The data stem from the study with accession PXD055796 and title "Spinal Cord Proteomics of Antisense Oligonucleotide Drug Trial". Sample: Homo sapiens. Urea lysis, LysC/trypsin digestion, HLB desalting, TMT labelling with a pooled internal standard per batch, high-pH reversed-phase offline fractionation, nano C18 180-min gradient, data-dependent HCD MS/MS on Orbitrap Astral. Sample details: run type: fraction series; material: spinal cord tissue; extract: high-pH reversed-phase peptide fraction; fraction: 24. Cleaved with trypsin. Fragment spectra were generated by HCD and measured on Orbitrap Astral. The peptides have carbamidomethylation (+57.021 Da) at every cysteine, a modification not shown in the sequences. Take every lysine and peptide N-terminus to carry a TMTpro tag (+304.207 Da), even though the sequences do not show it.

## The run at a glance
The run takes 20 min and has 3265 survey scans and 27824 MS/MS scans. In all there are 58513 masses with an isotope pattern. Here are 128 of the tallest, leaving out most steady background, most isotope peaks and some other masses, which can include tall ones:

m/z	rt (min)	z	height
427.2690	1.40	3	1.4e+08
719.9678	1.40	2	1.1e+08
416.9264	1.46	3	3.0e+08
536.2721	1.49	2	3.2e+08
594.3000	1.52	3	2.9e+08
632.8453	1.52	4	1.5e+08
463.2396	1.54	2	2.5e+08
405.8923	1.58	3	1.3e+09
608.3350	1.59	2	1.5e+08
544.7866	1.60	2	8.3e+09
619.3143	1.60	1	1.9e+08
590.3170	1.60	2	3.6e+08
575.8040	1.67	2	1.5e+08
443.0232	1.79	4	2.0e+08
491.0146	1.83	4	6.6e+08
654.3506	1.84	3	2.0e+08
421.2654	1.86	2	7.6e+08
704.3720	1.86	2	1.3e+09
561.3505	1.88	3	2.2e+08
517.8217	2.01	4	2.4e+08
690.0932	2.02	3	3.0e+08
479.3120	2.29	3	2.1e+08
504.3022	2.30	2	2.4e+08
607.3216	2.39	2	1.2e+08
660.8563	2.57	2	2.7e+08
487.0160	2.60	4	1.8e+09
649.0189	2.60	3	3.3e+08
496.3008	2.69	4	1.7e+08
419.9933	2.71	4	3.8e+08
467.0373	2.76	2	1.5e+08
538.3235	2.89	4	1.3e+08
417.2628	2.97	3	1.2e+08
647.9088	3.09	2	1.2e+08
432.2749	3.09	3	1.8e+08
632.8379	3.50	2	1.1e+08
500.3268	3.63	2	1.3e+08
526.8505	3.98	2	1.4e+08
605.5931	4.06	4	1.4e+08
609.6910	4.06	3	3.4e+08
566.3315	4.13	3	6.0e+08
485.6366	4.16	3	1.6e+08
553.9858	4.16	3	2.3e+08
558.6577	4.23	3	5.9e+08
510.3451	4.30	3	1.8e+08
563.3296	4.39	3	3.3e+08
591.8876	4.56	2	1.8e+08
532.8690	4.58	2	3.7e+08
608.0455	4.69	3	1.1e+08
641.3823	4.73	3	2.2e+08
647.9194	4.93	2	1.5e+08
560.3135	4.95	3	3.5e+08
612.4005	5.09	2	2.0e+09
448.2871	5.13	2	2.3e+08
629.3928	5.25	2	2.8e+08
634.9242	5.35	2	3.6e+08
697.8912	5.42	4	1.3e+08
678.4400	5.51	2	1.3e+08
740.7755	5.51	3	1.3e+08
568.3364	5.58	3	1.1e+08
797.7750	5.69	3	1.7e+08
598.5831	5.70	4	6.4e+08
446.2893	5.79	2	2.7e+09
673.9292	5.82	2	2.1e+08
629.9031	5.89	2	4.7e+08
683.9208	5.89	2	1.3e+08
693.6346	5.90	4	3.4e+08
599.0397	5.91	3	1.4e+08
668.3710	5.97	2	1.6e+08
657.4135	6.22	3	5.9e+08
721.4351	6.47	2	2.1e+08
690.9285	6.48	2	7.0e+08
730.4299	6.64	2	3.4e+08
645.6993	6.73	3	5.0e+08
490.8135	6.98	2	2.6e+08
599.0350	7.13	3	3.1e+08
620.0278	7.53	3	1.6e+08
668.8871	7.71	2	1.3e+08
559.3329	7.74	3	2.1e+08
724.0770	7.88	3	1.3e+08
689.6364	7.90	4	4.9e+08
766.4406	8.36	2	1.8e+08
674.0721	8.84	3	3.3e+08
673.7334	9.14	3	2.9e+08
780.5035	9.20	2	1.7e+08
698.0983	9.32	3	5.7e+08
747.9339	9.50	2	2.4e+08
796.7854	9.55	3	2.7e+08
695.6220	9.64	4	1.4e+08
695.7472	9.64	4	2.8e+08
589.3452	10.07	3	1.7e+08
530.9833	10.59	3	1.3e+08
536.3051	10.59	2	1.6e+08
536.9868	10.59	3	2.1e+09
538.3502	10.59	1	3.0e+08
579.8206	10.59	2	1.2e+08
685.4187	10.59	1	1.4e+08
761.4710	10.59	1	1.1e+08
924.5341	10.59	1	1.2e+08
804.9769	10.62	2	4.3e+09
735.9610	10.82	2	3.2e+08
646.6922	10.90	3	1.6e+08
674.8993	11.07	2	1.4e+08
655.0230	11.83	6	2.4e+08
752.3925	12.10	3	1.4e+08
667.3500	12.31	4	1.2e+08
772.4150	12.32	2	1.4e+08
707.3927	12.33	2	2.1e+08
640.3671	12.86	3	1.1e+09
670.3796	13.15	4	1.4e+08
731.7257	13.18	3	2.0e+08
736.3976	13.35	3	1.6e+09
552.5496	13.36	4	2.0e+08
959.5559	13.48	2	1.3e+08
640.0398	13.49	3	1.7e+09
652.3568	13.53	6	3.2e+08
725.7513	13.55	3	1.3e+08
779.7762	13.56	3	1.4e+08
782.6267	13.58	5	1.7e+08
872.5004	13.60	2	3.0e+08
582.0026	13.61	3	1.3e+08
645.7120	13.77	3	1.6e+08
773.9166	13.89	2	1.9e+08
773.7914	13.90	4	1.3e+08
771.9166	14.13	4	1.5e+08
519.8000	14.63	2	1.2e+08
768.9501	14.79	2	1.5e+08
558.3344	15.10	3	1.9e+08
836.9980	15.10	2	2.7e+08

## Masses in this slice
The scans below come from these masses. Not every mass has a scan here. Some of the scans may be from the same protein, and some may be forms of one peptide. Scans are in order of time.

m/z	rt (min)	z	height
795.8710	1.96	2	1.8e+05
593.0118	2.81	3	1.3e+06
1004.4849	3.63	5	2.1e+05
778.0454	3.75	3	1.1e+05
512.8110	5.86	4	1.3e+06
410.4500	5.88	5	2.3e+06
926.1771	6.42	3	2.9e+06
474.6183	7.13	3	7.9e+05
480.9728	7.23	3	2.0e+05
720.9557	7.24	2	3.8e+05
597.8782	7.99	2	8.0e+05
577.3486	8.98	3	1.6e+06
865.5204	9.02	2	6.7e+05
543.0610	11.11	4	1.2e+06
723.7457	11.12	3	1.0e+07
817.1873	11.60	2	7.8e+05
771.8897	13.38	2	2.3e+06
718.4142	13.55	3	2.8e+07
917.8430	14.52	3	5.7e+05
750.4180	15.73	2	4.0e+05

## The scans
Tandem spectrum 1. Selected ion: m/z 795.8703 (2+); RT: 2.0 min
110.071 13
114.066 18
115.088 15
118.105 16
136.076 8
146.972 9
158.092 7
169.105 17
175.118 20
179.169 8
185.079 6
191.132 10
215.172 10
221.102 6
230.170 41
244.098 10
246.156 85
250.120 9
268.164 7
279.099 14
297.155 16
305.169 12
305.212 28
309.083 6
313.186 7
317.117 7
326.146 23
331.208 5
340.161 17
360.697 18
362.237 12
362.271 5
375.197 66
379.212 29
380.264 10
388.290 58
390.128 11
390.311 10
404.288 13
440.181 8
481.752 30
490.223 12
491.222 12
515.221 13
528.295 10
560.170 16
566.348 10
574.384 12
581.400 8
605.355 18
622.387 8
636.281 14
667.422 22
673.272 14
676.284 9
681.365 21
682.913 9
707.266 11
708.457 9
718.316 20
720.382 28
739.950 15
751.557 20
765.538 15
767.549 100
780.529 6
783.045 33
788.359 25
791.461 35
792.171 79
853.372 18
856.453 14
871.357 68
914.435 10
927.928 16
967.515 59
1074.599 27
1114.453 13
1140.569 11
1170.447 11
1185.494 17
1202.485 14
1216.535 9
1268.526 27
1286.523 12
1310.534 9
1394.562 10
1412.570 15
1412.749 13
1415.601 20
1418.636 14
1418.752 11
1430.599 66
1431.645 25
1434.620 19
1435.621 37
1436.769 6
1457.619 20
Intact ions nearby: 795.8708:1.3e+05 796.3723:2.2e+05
Plausible peptides:
1. TAQDMSYDEAR, 99%
Source protein: Spectrin beta chain, non-erythrocytic 1 (SPTBN1, Q01082)
Peak identities: 175.118 (y1+); 246.156 (y2+); 375.197 (y3+); 490.223 (y4+); 871.357 (y7+); 605.355 (b3+); 720.382 (b4+); 1216.535 (b8+); 158.092 (y1-NH3+); 136.076 (immonium Y); 305.212 (cleaved tag)

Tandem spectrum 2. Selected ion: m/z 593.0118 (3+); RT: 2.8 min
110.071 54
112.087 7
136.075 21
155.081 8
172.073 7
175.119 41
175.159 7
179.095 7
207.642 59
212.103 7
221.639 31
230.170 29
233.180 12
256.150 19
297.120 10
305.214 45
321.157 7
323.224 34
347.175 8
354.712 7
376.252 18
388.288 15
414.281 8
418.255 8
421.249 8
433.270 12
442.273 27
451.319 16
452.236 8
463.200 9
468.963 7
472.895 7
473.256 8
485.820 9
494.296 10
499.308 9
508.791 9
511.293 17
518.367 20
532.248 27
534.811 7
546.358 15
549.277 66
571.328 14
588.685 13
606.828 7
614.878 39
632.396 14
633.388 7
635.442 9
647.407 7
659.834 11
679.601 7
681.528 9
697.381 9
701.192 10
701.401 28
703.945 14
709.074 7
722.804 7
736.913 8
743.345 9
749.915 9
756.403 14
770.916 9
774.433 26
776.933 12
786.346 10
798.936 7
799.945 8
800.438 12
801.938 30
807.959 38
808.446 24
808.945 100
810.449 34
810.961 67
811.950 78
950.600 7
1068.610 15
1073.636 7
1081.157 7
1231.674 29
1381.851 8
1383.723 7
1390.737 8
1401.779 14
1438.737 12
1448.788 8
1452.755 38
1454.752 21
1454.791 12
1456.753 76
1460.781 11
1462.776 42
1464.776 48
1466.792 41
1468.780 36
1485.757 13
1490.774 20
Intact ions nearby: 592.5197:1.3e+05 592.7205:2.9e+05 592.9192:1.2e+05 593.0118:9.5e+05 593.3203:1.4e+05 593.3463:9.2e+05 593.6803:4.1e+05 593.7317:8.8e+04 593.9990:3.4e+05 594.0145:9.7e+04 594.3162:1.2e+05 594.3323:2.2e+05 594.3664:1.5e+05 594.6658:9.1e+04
Plausible peptides:
1. AGIYSKPGGYR, 99%
Source protein: Guanylate-binding protein 1 (GBP1, P32455)
Peak identities: 175.119 (y1+); 549.277 (y5+); 1068.610 (y7+); 534.811 (y7++); 1231.674 (y8+); 1401.779 (y10+); 701.401 (y10++); 376.252 (b1+); 433.270 (b2+); 546.358 (b3+); 614.878 (b6++); 321.157 (y2-NH3+); 532.248 (y5-NH3+); 518.367 (a3+); 112.087 (immonium R-NH3); 136.075 (immonium Y); 305.214 (cleaved tag)

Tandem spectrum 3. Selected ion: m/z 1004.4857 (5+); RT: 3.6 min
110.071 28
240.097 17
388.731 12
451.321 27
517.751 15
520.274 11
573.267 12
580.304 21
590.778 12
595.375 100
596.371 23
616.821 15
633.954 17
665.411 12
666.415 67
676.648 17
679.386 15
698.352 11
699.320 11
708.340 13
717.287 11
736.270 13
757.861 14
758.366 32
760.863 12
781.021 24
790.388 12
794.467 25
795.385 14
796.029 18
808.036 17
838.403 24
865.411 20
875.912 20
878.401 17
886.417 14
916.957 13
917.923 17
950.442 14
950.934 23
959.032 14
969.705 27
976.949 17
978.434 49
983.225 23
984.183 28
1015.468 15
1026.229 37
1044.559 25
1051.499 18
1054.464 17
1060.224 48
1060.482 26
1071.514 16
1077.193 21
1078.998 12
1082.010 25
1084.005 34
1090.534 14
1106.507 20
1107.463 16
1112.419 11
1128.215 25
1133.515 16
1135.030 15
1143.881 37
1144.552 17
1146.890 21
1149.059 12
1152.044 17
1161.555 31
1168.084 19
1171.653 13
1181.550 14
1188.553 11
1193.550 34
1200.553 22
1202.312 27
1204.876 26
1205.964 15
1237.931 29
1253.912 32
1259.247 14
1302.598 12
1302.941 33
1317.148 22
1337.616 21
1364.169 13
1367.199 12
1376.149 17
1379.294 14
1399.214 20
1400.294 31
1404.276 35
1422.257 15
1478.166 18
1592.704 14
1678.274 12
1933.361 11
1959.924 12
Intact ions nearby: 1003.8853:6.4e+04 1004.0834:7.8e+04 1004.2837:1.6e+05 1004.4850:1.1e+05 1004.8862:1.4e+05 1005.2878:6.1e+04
Plausible peptides:
1. M(ox)QVDQEEPHVEEQQQQTPAENKAESEEMETSQAGSK selected as M+3, 65%
2. M(ox)QVDQEEPHVEEQQQ(deam)QTPAENKAESEEMETSQAGSK selected as M+2, 5%
3. M(ox)QVDQEEPHVEEQ(deam)QQQTPAENKAESEEMETSQAGSK selected as M+2, 5%
A deamidated peptide is hard to tell from a heavier isotope of the unmodified one.
Source protein: Heat shock 70 kDa protein 4 (HSPA4, P34932), if the peptide is right
Peak identities for the leading candidate: 451.321 (y1+); 595.375 (y3+); 666.415 (y4+); 794.467 (y5+); 580.304 (b2+); 679.386 (b3+); 1051.499 (b6+); 886.417 (b12++); 950.442 (b13++); 388.731 (y5-H2O++); 699.320 (b9-NH3++); 1133.515 (b16-H2O++); 110.071 (immonium H)

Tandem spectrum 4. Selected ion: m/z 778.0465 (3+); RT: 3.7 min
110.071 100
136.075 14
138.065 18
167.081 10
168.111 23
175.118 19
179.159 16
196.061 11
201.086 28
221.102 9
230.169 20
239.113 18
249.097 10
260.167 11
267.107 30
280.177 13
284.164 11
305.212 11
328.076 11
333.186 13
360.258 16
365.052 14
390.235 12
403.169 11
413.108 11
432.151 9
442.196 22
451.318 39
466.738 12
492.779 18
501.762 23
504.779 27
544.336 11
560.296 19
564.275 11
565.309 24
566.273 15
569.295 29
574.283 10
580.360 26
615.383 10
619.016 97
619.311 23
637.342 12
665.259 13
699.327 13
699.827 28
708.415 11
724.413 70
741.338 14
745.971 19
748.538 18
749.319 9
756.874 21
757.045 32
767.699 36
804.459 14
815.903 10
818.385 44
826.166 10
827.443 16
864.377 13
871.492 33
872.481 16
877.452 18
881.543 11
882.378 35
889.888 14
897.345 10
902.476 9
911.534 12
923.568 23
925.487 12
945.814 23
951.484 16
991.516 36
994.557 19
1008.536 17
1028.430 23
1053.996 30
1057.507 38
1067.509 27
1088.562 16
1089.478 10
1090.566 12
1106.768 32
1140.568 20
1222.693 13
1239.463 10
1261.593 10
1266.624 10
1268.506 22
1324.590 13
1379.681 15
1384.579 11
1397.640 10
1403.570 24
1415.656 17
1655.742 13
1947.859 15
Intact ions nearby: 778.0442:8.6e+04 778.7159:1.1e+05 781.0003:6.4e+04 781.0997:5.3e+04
Plausible peptides:
1. EGEDM(ox)IAEEHFGSEK, 99%
Source protein: Spectrin beta chain, non-erythrocytic 1 (SPTBN1, Q01082)
Peak identities: 451.318 (y1+); 580.360 (y2+); 724.413 (y4+); 871.492 (y5+); 1008.536 (y6+); 504.779 (y6++); 569.295 (y7++); 1266.624 (y8+); 882.378 (b5+); 1324.590 (b9+); 991.516 (y6-NH3+); 560.296 (y7-H2O++); 818.385 (b5-CH4SO+); 864.377 (b5-H2O+); 1397.640 (b10-CH4SO+); 110.071 (immonium H); 305.212 (cleaved tag)

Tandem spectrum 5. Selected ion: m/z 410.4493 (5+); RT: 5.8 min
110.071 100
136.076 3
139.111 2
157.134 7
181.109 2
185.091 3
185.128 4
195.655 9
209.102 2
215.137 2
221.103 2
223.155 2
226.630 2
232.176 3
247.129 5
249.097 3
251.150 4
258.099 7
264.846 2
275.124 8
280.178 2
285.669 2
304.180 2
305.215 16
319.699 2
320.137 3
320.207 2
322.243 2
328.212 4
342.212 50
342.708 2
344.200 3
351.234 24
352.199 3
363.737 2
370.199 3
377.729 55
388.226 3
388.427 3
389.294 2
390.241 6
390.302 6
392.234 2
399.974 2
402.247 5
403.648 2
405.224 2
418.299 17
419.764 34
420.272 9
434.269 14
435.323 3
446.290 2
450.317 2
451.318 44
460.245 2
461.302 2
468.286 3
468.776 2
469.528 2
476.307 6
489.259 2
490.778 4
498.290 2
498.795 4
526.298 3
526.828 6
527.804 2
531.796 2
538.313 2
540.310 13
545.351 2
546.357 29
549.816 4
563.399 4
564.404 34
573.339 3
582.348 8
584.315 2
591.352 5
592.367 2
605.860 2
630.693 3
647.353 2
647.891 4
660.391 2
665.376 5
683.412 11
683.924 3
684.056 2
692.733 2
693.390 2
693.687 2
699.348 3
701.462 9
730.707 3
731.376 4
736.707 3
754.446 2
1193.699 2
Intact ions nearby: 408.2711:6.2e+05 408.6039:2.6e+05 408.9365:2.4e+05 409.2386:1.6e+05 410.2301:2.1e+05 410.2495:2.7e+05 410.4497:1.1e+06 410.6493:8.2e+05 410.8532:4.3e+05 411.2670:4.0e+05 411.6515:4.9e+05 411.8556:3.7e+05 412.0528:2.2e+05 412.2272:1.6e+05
Plausible peptides:
1. IQHALETIHHLK, 99%
Source protein: DmX-like protein 2 (DMXL2, Q8TDJ6)
Peak identities: 451.318 (y1+); 564.404 (y2+); 701.462 (y3+); 351.234 (y3++); 419.764 (y4++); 280.178 (y4+++); 476.307 (y5++); 526.828 (y6++); 591.352 (y7++); 647.891 (y8++); 418.299 (b1+); 546.357 (b2+); 683.412 (b3+); 342.212 (b3++); 754.446 (b4+); 377.729 (b4++); 434.269 (b5++); 498.795 (b6++); 605.860 (b8++); 582.348 (y7-H2O++); 540.310 (b7-H2O++); 665.376 (b9-H2O++); 390.302 (a1+); 157.134 (int. AL-CO); 181.109 (int. HA-CO); 185.128 (int. AL); 209.102 (int. HA); 215.137 (int. TI); 223.155 (int. IH-CO); 247.129 (int. HH-CO); 251.150 (int. IH); 275.124 (int. HH); 352.199 (int. TIH); 489.259 (int. TIHH); 110.071 (immonium H); 305.215 (cleaved tag)

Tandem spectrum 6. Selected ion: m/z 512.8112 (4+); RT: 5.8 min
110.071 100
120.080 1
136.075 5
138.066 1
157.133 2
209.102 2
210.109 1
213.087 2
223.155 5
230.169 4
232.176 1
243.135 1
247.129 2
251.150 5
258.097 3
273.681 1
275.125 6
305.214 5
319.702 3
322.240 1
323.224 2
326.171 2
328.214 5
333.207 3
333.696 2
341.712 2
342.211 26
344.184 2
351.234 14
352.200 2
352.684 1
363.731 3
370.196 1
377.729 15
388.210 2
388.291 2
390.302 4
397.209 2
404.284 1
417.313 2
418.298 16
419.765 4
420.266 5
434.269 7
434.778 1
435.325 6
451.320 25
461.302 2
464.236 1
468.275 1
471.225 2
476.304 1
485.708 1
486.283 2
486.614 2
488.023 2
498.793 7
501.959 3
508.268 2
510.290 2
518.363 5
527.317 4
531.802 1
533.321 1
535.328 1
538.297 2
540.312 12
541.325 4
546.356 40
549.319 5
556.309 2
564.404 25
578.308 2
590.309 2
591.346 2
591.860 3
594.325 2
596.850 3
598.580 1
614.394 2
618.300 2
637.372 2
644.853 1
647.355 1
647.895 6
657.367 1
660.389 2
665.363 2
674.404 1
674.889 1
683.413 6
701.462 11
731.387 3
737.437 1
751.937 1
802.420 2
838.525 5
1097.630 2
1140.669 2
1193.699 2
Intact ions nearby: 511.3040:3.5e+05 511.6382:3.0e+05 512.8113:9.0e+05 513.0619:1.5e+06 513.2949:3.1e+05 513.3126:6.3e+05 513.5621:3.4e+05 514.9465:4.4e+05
Same neutral mass as scan 5, in a different charge state and at about the same time. Recurring here: scan 5's y1+, y2+, y3+, y3++, y4++, y5++, y7++ and y8++.
Plausible peptides:
1. IQHALETIHHLK, 99%
Source protein: DmX-like protein 2 (DMXL2, Q8TDJ6)
Peak identities: 451.320 (y1+); 564.404 (y2+); 701.462 (y3+); 351.234 (y3++); 838.525 (y4+); 419.765 (y4++); 476.304 (y5++); 591.346 (y7++); 647.895 (y8++); 751.937 (y10++); 418.298 (b1+); 546.356 (b2+); 683.413 (b3+); 342.211 (b3++); 377.729 (b4++); 434.269 (b5++); 498.793 (b6++); 1097.630 (b7+); 549.319 (b7++); 674.404 (y9-H2O++); 674.889 (y9-NH3++); 333.207 (b3-H2O++); 333.696 (b3-NH3++); 737.437 (b4-NH3+); 540.312 (b7-H2O++); 1193.699 (b8-NH3+); 596.850 (b8-H2O++); 390.302 (a1+); 518.363 (a2+); 209.102 (int. HA); 223.155 (int. IH-CO); 243.135 (int. LE); 247.129 (int. HH-CO); 251.150 (int. IH); 275.125 (int. HH); 326.171 (int. LET-H2O); 344.184 (int. LET); 352.200 (int. TIH); 388.210 (int. IHH); 110.071 (immonium H); 305.214 (cleaved tag)

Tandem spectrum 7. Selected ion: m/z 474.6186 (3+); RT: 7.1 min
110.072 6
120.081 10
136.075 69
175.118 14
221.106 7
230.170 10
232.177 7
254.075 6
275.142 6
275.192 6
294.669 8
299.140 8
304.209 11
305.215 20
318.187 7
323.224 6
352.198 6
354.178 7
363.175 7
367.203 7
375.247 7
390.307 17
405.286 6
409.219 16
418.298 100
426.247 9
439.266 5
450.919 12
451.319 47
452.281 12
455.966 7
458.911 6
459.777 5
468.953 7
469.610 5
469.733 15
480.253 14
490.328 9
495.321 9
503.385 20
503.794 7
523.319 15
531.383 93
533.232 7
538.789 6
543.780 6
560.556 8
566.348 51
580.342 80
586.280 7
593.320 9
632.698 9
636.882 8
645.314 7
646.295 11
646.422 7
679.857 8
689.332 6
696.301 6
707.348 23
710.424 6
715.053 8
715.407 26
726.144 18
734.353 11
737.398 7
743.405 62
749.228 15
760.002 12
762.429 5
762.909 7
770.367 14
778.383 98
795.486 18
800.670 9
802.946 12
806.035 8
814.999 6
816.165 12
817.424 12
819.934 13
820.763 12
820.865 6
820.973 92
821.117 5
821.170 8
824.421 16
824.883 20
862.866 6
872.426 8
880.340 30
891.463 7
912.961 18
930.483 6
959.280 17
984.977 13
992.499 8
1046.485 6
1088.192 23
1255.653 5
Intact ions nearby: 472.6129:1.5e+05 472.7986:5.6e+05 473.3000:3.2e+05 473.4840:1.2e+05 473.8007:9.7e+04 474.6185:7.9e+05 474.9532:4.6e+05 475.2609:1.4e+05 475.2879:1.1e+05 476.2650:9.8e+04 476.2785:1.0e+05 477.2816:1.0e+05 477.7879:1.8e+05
Plausible peptides:
1. LIIAGTS(-h2o)AYAR, 45%
2. LIIAGT(-h2o)SAYAR, 45%
Same sequence; the site is what is uncertain.
Source protein: Serine hydroxymethyltransferase, mitochondrial (SHMT2, P34897)
Peak identities for the leading candidate: 175.118 (y1+); 409.219 (y3+); 480.253 (y4+); 275.142 (y5++); 707.348 (y7+); 354.178 (y7++); 778.383 (y8+); 891.463 (y9+); 418.298 (b1+); 531.383 (b2+); 689.332 (y7-H2O+); 390.307 (a1+); 503.385 (a2+); 136.075 (immonium Y); 305.215 (cleaved tag)

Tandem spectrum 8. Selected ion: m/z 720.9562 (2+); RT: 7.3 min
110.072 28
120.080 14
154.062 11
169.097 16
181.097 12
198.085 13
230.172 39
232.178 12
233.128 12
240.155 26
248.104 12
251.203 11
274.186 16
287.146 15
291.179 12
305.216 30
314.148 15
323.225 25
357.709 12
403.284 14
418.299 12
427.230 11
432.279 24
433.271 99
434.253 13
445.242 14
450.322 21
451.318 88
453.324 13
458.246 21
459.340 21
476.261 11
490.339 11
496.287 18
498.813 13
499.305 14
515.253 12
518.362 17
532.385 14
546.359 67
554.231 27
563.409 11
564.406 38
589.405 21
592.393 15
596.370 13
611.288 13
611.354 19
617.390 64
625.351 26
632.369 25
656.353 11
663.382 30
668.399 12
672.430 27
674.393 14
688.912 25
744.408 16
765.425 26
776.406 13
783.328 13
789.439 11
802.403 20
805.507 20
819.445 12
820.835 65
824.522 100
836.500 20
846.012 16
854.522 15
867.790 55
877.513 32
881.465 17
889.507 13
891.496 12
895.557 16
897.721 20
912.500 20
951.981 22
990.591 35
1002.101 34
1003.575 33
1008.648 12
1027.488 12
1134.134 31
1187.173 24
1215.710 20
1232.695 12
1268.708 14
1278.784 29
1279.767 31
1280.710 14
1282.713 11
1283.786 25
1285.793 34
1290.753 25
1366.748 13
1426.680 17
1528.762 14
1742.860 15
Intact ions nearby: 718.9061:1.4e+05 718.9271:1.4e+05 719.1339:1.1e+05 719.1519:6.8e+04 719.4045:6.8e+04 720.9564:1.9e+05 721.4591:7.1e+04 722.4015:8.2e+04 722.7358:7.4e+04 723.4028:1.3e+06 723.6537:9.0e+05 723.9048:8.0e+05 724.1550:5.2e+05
Plausible peptides:
1. QLAPYLK, 90%
Source protein: E3 ubiquitin-protein ligase listerin (LTN1, O94822)
Peak identities: 451.318 (y1+); 564.406 (y2+); 824.522 (y4+); 895.557 (y5+); 1008.648 (y6+); 433.271 (b1+); 546.359 (b2+); 617.390 (b3+); 877.513 (b5+); 990.591 (b6+); 518.362 (a2+); 589.405 (a3+); 445.242 (int. LAPY); 305.216 (cleaved tag)

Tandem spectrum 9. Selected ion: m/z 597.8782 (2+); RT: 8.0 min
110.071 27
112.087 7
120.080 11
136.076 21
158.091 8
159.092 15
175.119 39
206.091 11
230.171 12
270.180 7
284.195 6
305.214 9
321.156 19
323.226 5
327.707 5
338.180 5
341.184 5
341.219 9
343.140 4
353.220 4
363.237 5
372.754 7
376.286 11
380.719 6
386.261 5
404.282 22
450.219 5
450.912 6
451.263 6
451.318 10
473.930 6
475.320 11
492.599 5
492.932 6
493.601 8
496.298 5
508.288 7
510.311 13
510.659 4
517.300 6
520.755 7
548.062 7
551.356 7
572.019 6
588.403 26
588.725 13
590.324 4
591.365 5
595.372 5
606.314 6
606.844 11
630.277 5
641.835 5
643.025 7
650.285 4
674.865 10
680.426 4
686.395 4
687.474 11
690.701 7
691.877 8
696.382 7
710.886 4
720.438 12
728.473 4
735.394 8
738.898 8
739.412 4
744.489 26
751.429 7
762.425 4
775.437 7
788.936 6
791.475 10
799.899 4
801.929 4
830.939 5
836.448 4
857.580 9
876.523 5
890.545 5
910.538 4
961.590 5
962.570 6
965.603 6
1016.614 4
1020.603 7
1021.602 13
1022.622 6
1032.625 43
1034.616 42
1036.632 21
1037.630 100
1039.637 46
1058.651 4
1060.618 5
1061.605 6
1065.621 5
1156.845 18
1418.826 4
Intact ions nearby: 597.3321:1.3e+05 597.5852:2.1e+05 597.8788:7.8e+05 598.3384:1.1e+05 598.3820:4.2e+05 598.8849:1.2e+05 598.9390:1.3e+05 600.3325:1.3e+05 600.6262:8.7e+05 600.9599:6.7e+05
Plausible peptides:
1. VAIVGLYR, 99%
Source protein: Guanylate-binding protein 1 (GBP1, P32455) (or a close relative)
Peak identities: 175.119 (y1+); 338.180 (y2+); 451.263 (y3+); 508.288 (y4+); 720.438 (y6+); 791.475 (y7+); 404.282 (b1+); 475.320 (b2+); 588.403 (b3+); 687.474 (b4+); 744.489 (b5+); 857.580 (b6+); 158.091 (y1-NH3+); 321.156 (y2-NH3+); 590.324 (y5-NH3+); 376.286 (a1+); 270.180 (int. IVG); 284.195 (int. AIV); 341.219 (int. AIVG); 112.087 (immonium R-NH3); 136.076 (immonium Y); 305.214 (cleaved tag)

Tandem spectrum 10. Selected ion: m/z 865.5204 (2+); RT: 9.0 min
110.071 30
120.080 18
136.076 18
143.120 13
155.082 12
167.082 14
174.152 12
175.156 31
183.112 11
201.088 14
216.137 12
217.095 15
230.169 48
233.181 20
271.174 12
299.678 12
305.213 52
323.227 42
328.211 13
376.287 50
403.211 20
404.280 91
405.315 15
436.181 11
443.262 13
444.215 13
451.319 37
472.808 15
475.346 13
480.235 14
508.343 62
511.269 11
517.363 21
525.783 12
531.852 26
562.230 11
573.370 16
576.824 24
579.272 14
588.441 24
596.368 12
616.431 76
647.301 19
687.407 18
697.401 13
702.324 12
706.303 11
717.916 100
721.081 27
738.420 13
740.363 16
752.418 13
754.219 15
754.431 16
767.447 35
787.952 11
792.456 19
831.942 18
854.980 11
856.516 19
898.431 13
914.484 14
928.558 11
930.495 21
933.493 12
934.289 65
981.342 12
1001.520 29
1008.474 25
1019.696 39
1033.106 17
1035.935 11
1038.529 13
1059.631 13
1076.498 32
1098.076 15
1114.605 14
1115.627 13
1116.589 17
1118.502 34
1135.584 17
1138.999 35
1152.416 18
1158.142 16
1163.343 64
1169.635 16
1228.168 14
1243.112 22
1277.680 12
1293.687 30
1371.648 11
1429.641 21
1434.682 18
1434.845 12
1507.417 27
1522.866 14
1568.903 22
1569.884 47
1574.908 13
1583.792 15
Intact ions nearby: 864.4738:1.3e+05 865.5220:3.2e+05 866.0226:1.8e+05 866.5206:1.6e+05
Plausible peptides:
1. VLVLSQDYGK, 99%
Source protein: Spectrin beta chain, non-erythrocytic 1 (SPTBN1, Q01082)
Peak identities: 451.319 (y1+); 508.343 (y2+); 914.484 (y5+); 1001.520 (y6+); 1114.605 (y7+); 404.280 (b1+); 517.363 (b2+); 616.431 (b3+); 1059.631 (b7+); 376.287 (a1+); 588.441 (a3+); 856.516 (precursor-H2O++); 136.076 (immonium Y); 305.213 (cleaved tag)

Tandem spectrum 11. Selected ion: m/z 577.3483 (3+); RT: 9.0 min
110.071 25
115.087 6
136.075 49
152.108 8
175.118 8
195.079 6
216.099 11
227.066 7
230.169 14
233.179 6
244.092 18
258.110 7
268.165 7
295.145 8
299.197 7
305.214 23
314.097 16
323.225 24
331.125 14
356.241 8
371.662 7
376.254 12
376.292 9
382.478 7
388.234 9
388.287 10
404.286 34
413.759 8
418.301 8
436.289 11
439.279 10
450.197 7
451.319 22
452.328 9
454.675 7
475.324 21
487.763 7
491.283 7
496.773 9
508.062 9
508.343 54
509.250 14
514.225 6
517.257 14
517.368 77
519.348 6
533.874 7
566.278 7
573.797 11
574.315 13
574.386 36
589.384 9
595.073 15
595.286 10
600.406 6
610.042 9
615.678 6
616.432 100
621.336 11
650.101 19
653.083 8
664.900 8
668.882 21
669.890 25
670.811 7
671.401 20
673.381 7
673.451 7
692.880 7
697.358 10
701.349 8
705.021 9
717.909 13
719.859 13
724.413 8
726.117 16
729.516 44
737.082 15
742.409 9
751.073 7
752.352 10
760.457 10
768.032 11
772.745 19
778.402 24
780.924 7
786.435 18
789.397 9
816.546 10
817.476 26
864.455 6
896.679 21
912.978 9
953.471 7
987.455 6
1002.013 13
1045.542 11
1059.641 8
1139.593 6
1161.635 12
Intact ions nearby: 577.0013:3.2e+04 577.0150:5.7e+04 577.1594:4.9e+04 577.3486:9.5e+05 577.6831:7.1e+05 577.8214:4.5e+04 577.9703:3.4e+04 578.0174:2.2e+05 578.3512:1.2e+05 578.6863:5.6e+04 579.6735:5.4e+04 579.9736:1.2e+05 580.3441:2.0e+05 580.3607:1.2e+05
The same neutral mass as scan 10, in a different charge state and at about the same time. Recurring here: scan 10's b1+, b2+, b3+, b7+, y1+ and y2+.
Plausible peptides:
1. VLVLSQDYGK, 99%
Source protein: Spectrin beta chain, non-erythrocytic 1 (SPTBN1, Q01082)
Peak identities: 451.319 (y1+); 508.343 (y2+); 671.401 (y3+); 786.435 (y4+); 404.286 (b1+); 517.368 (b2+); 616.432 (b3+); 729.516 (b4+); 816.546 (b5+); 1059.641 (b7+); 376.292 (a1+); 331.125 (int. SQD); 136.075 (immonium Y); 305.214 (cleaved tag)

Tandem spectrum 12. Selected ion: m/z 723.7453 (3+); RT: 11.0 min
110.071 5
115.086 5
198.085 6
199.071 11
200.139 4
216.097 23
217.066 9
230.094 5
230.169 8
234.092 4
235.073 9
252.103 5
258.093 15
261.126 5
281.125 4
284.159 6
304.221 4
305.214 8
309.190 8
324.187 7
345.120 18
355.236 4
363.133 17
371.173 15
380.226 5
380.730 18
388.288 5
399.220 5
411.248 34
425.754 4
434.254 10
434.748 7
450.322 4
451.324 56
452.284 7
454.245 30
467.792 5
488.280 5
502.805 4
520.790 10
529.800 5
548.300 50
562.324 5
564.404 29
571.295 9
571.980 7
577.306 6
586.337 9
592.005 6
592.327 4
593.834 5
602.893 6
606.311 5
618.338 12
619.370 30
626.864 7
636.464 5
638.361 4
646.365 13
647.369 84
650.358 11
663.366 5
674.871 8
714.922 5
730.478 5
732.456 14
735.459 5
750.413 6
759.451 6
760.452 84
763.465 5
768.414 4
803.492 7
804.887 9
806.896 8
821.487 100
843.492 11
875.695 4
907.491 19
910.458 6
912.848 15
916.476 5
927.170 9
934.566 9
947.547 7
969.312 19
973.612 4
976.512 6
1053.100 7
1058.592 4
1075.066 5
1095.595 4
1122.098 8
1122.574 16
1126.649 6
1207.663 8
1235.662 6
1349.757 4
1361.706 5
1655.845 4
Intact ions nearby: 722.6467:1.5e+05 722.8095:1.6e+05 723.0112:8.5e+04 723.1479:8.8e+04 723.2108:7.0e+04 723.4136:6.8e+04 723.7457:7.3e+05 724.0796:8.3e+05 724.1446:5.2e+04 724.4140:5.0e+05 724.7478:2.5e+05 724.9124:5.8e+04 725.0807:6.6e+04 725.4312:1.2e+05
Plausible peptides:
1. ENVIM(ox)SQILPCIK, 99%
Source protein: Serine/threonine-protein phosphatase 2A 65 kDa regulatory subunit A alpha isoform (PPP2R1A, P30153)
Peak identities: 451.324 (y1+); 564.404 (y2+); 821.487 (y4+); 411.248 (y4++); 934.566 (y5+); 467.792 (y5++); 434.254 (b1+); 548.300 (b2+); 647.369 (b3+); 760.452 (b4+); 907.491 (b5+); 1122.574 (b7+); 1235.662 (b8+); 843.492 (b5-CH4SO+); 976.512 (b6-H2O+); 619.370 (a3+); 732.456 (a4+); 1207.663 (a8+); 198.085 (int. SQ-H2O); 216.097 (int. SQ); 217.066 (int. M(ox)S-H2O); 230.094 (int. PC-CO); 235.073 (int. M(ox)S); 258.093 (int. PC); 261.126 (int. IM(ox)); 345.120 (int. M(ox)SQ-H2O); 355.236 (int. QIL); 363.133 (int. M(ox)SQ); 371.173 (int. LPC); 452.284 (int. QILP); 305.214 (cleaved tag)

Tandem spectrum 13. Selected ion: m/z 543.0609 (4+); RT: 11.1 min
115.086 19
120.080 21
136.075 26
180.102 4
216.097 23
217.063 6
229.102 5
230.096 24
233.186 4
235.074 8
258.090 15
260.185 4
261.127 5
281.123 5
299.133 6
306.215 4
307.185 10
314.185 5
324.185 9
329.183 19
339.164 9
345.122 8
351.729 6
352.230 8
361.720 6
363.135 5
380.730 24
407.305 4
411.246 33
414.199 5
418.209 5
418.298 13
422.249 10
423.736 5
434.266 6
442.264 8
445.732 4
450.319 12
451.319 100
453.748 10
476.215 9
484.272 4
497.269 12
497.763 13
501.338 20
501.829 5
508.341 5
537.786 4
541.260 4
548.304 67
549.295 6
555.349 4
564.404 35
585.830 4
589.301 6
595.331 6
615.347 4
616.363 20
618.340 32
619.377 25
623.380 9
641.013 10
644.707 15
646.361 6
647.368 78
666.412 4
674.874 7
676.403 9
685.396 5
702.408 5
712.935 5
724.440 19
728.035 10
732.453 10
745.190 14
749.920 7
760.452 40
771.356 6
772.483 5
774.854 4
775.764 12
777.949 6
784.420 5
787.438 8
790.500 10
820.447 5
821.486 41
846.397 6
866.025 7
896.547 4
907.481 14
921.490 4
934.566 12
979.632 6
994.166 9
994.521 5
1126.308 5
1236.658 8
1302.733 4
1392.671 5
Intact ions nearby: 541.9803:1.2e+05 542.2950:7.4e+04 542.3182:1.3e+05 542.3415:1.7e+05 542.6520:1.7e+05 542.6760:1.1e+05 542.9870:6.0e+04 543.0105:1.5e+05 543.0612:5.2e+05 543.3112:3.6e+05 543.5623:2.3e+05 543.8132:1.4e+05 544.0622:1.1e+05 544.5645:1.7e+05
Same neutral mass as scan 12, at another charge and at about the same time. Recurring here: scan 12's b3+, b4+, b5+, y1+, y2+, y4+, y4++ and y5+.
Plausible peptides:
1. ENVIM(ox)SQILPCIK, 99%
Source protein: Serine/threonine-protein phosphatase 2A 65 kDa regulatory subunit A alpha isoform (PPP2R1A, P30153)
Peak identities: 451.319 (y1+); 564.404 (y2+); 724.440 (y3+); 821.486 (y4+); 411.246 (y4++); 934.566 (y5+); 548.304 (b2+); 647.368 (b3+); 760.452 (b4+); 907.481 (b5+); 994.521 (b6+); 619.377 (a3+); 732.453 (a4+); 329.183 (int. SQI); 345.122 (int. M(ox)SQ-H2O); 363.135 (int. M(ox)SQ); 442.264 (int. SQIL); 476.215 (int. IM(ox)SQ)

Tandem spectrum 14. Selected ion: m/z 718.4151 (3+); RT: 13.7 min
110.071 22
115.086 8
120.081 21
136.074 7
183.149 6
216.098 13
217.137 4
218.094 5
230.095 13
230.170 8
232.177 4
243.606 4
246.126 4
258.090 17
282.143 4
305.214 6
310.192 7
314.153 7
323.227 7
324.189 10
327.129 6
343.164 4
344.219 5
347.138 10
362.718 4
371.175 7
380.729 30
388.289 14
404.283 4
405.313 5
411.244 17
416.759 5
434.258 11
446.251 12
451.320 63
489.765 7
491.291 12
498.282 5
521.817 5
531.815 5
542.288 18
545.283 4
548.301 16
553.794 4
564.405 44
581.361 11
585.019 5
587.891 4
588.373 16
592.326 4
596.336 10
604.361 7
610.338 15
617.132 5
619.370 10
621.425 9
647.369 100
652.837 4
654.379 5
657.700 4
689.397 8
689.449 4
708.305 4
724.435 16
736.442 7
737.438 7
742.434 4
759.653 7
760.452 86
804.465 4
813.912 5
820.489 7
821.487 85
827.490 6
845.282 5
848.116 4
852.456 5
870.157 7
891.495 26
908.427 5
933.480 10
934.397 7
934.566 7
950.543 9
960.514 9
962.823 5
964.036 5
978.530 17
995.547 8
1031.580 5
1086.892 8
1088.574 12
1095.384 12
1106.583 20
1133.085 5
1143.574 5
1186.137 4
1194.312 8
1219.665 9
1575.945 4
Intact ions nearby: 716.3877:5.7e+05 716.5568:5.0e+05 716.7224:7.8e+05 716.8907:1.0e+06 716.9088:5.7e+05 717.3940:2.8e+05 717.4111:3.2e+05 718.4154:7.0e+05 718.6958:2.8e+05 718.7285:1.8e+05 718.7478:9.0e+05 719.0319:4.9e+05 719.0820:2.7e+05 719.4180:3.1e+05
Compared with scan 12, this peptide measures about 15.99 Da lighter. Recurring here: scan 12's b2+, b3+, b4+, y1+, y2+, y4+, y4++ and y5+. Shifted by that mass: scan 12's b5+ to 891.495, b7+ to 1106.583, b8+ to 1219.665.
Plausible peptides:
1. ENVIMSQILPCIK, 99%
Source protein: Serine/threonine-protein phosphatase 2A 65 kDa regulatory subunit A alpha isoform (PPP2R1A, P30153)
Peak identities: 451.320 (y1+); 564.405 (y2+); 724.435 (y3+); 362.718 (y3++); 821.487 (y4+); 411.244 (y4++); 934.566 (y5+); 434.258 (b1+); 548.301 (b2+); 647.369 (b3+); 760.452 (b4+); 891.495 (b5+); 978.530 (b6+); 1106.583 (b7+); 1219.665 (b8+); 804.465 (y4-NH3+); 960.514 (b6-H2O+); 1088.574 (b7-H2O+); 619.370 (a3+); 216.098 (int. SQ); 230.095 (int. PC-CO); 258.090 (int. PC); 347.138 (int. MSQ); 371.175 (int. LPC); 305.214 (cleaved tag)

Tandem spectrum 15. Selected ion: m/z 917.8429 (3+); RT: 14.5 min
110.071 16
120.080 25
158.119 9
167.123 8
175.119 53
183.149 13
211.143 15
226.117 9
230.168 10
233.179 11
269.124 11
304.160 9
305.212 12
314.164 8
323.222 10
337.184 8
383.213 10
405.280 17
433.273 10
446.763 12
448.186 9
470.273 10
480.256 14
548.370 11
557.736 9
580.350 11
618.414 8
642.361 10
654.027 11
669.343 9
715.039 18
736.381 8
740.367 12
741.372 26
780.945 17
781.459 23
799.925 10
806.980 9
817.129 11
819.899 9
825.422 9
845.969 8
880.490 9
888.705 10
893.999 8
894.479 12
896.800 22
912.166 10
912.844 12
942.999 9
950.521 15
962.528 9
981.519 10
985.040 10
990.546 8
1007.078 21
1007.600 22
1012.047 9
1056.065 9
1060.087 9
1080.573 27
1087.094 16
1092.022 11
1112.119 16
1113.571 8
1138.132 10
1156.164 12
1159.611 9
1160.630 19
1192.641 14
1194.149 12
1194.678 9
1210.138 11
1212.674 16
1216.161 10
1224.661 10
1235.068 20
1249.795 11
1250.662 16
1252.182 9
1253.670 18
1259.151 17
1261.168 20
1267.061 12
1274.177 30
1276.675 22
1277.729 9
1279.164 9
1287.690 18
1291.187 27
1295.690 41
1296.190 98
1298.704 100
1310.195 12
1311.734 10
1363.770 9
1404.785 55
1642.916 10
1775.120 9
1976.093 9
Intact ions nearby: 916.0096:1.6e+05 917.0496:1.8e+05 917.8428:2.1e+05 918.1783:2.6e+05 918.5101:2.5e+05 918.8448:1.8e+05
Plausible peptides:
1. QFCPILERPLISYTLQALER, 90%
Source protein: D-ribitol-5-phosphate cytidylyltransferase (CRPPA, A4D126)
Peak identities: 175.119 (y1+); 304.160 (y2+); 1080.573 (y9+); 433.273 (b1+); 580.350 (b2+); 740.367 (b3+); 950.521 (b5+); 1192.641 (b7+); 1012.047 (b14++); 470.273 (y4-H2O+); 1060.087 (b15-NH3++); 1159.611 (b17-NH3++); 1216.161 (b18-NH3++); 405.280 (a1+); 912.166 (precursor-NH3+++); 120.080 (immonium F); 305.212 (cleaved tag)

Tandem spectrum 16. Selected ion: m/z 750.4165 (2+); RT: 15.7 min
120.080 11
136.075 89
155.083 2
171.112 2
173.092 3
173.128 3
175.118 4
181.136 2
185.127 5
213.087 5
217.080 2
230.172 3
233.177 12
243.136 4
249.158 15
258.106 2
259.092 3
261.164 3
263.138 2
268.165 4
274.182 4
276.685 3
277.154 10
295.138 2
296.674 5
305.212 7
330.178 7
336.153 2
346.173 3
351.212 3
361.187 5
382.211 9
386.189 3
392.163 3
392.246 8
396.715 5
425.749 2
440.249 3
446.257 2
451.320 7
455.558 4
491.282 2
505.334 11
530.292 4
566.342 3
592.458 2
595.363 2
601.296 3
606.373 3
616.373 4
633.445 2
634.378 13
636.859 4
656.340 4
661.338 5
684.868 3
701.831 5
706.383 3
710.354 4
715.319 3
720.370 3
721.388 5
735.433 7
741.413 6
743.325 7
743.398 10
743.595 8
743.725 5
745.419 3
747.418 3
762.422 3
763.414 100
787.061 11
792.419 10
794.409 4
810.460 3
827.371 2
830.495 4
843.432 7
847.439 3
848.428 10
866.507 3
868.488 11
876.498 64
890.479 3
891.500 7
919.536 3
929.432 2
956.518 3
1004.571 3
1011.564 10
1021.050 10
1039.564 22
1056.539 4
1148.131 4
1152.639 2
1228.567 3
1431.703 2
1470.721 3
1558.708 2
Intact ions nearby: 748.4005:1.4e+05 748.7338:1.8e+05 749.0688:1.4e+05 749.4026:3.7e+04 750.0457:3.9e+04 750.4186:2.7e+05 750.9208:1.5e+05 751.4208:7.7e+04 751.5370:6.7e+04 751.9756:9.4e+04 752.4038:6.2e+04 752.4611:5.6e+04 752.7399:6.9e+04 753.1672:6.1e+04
Plausible peptides: no confident match

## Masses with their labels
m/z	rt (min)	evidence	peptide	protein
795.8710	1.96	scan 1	TAQDMSYDEAR	SPTBN1
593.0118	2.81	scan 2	AGIYSKPGGYR	GBP1
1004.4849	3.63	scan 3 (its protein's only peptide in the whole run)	M(ox)QVDQEEPHVEEQQQQTPAENKAESEEMETSQAGSK selected as M+3 (uncertain)	HSPA4, if the peptide is right (rests on one peptide)
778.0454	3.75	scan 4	EGEDM(ox)IAEEHFGSEK	SPTBN1
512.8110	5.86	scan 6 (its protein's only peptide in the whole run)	IQHALETIHHLK	DMXL2 (rests on one peptide)
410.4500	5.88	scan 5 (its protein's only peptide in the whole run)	IQHALETIHHLK	DMXL2 (rests on one peptide)
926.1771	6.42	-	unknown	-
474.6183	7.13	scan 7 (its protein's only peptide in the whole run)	LIIAGTS(-h2o)AYAR (site uncertain)	SHMT2 (rests on one peptide)
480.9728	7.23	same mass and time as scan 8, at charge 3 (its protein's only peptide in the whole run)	QLAPYLK	LTN1 (rests on one peptide)
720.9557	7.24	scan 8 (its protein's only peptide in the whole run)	QLAPYLK	LTN1 (rests on one peptide)
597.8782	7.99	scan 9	VAIVGLYR	GBP1 (or a close relative)
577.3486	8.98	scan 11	VLVLSQDYGK	SPTBN1
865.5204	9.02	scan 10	VLVLSQDYGK	SPTBN1
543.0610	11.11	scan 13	ENVIM(ox)SQILPCIK	PPP2R1A
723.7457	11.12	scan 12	ENVIM(ox)SQILPCIK	PPP2R1A
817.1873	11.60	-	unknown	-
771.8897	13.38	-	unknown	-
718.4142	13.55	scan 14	ENVIMSQILPCIK	PPP2R1A
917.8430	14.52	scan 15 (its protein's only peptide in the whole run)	QFCPILERPLISYTLQALER	CRPPA (rests on one peptide)
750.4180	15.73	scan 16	unknown	-

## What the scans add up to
- Scans 1, 4, 10 and 11: 3 peptides of Spectrin beta chain, non-erythrocytic 1 (SPTBN1, Q01082). These scans cover residues 549-558, 700-714 and 1297-1307 of its 2364 residues.
- Scans 2 and 9: 2 peptides of Guanylate-binding protein 1 (GBP1, P32455). These scans cover residues 41-48 and 424-434 of its 592 residues. 1 of the peptides could also come from a close relative.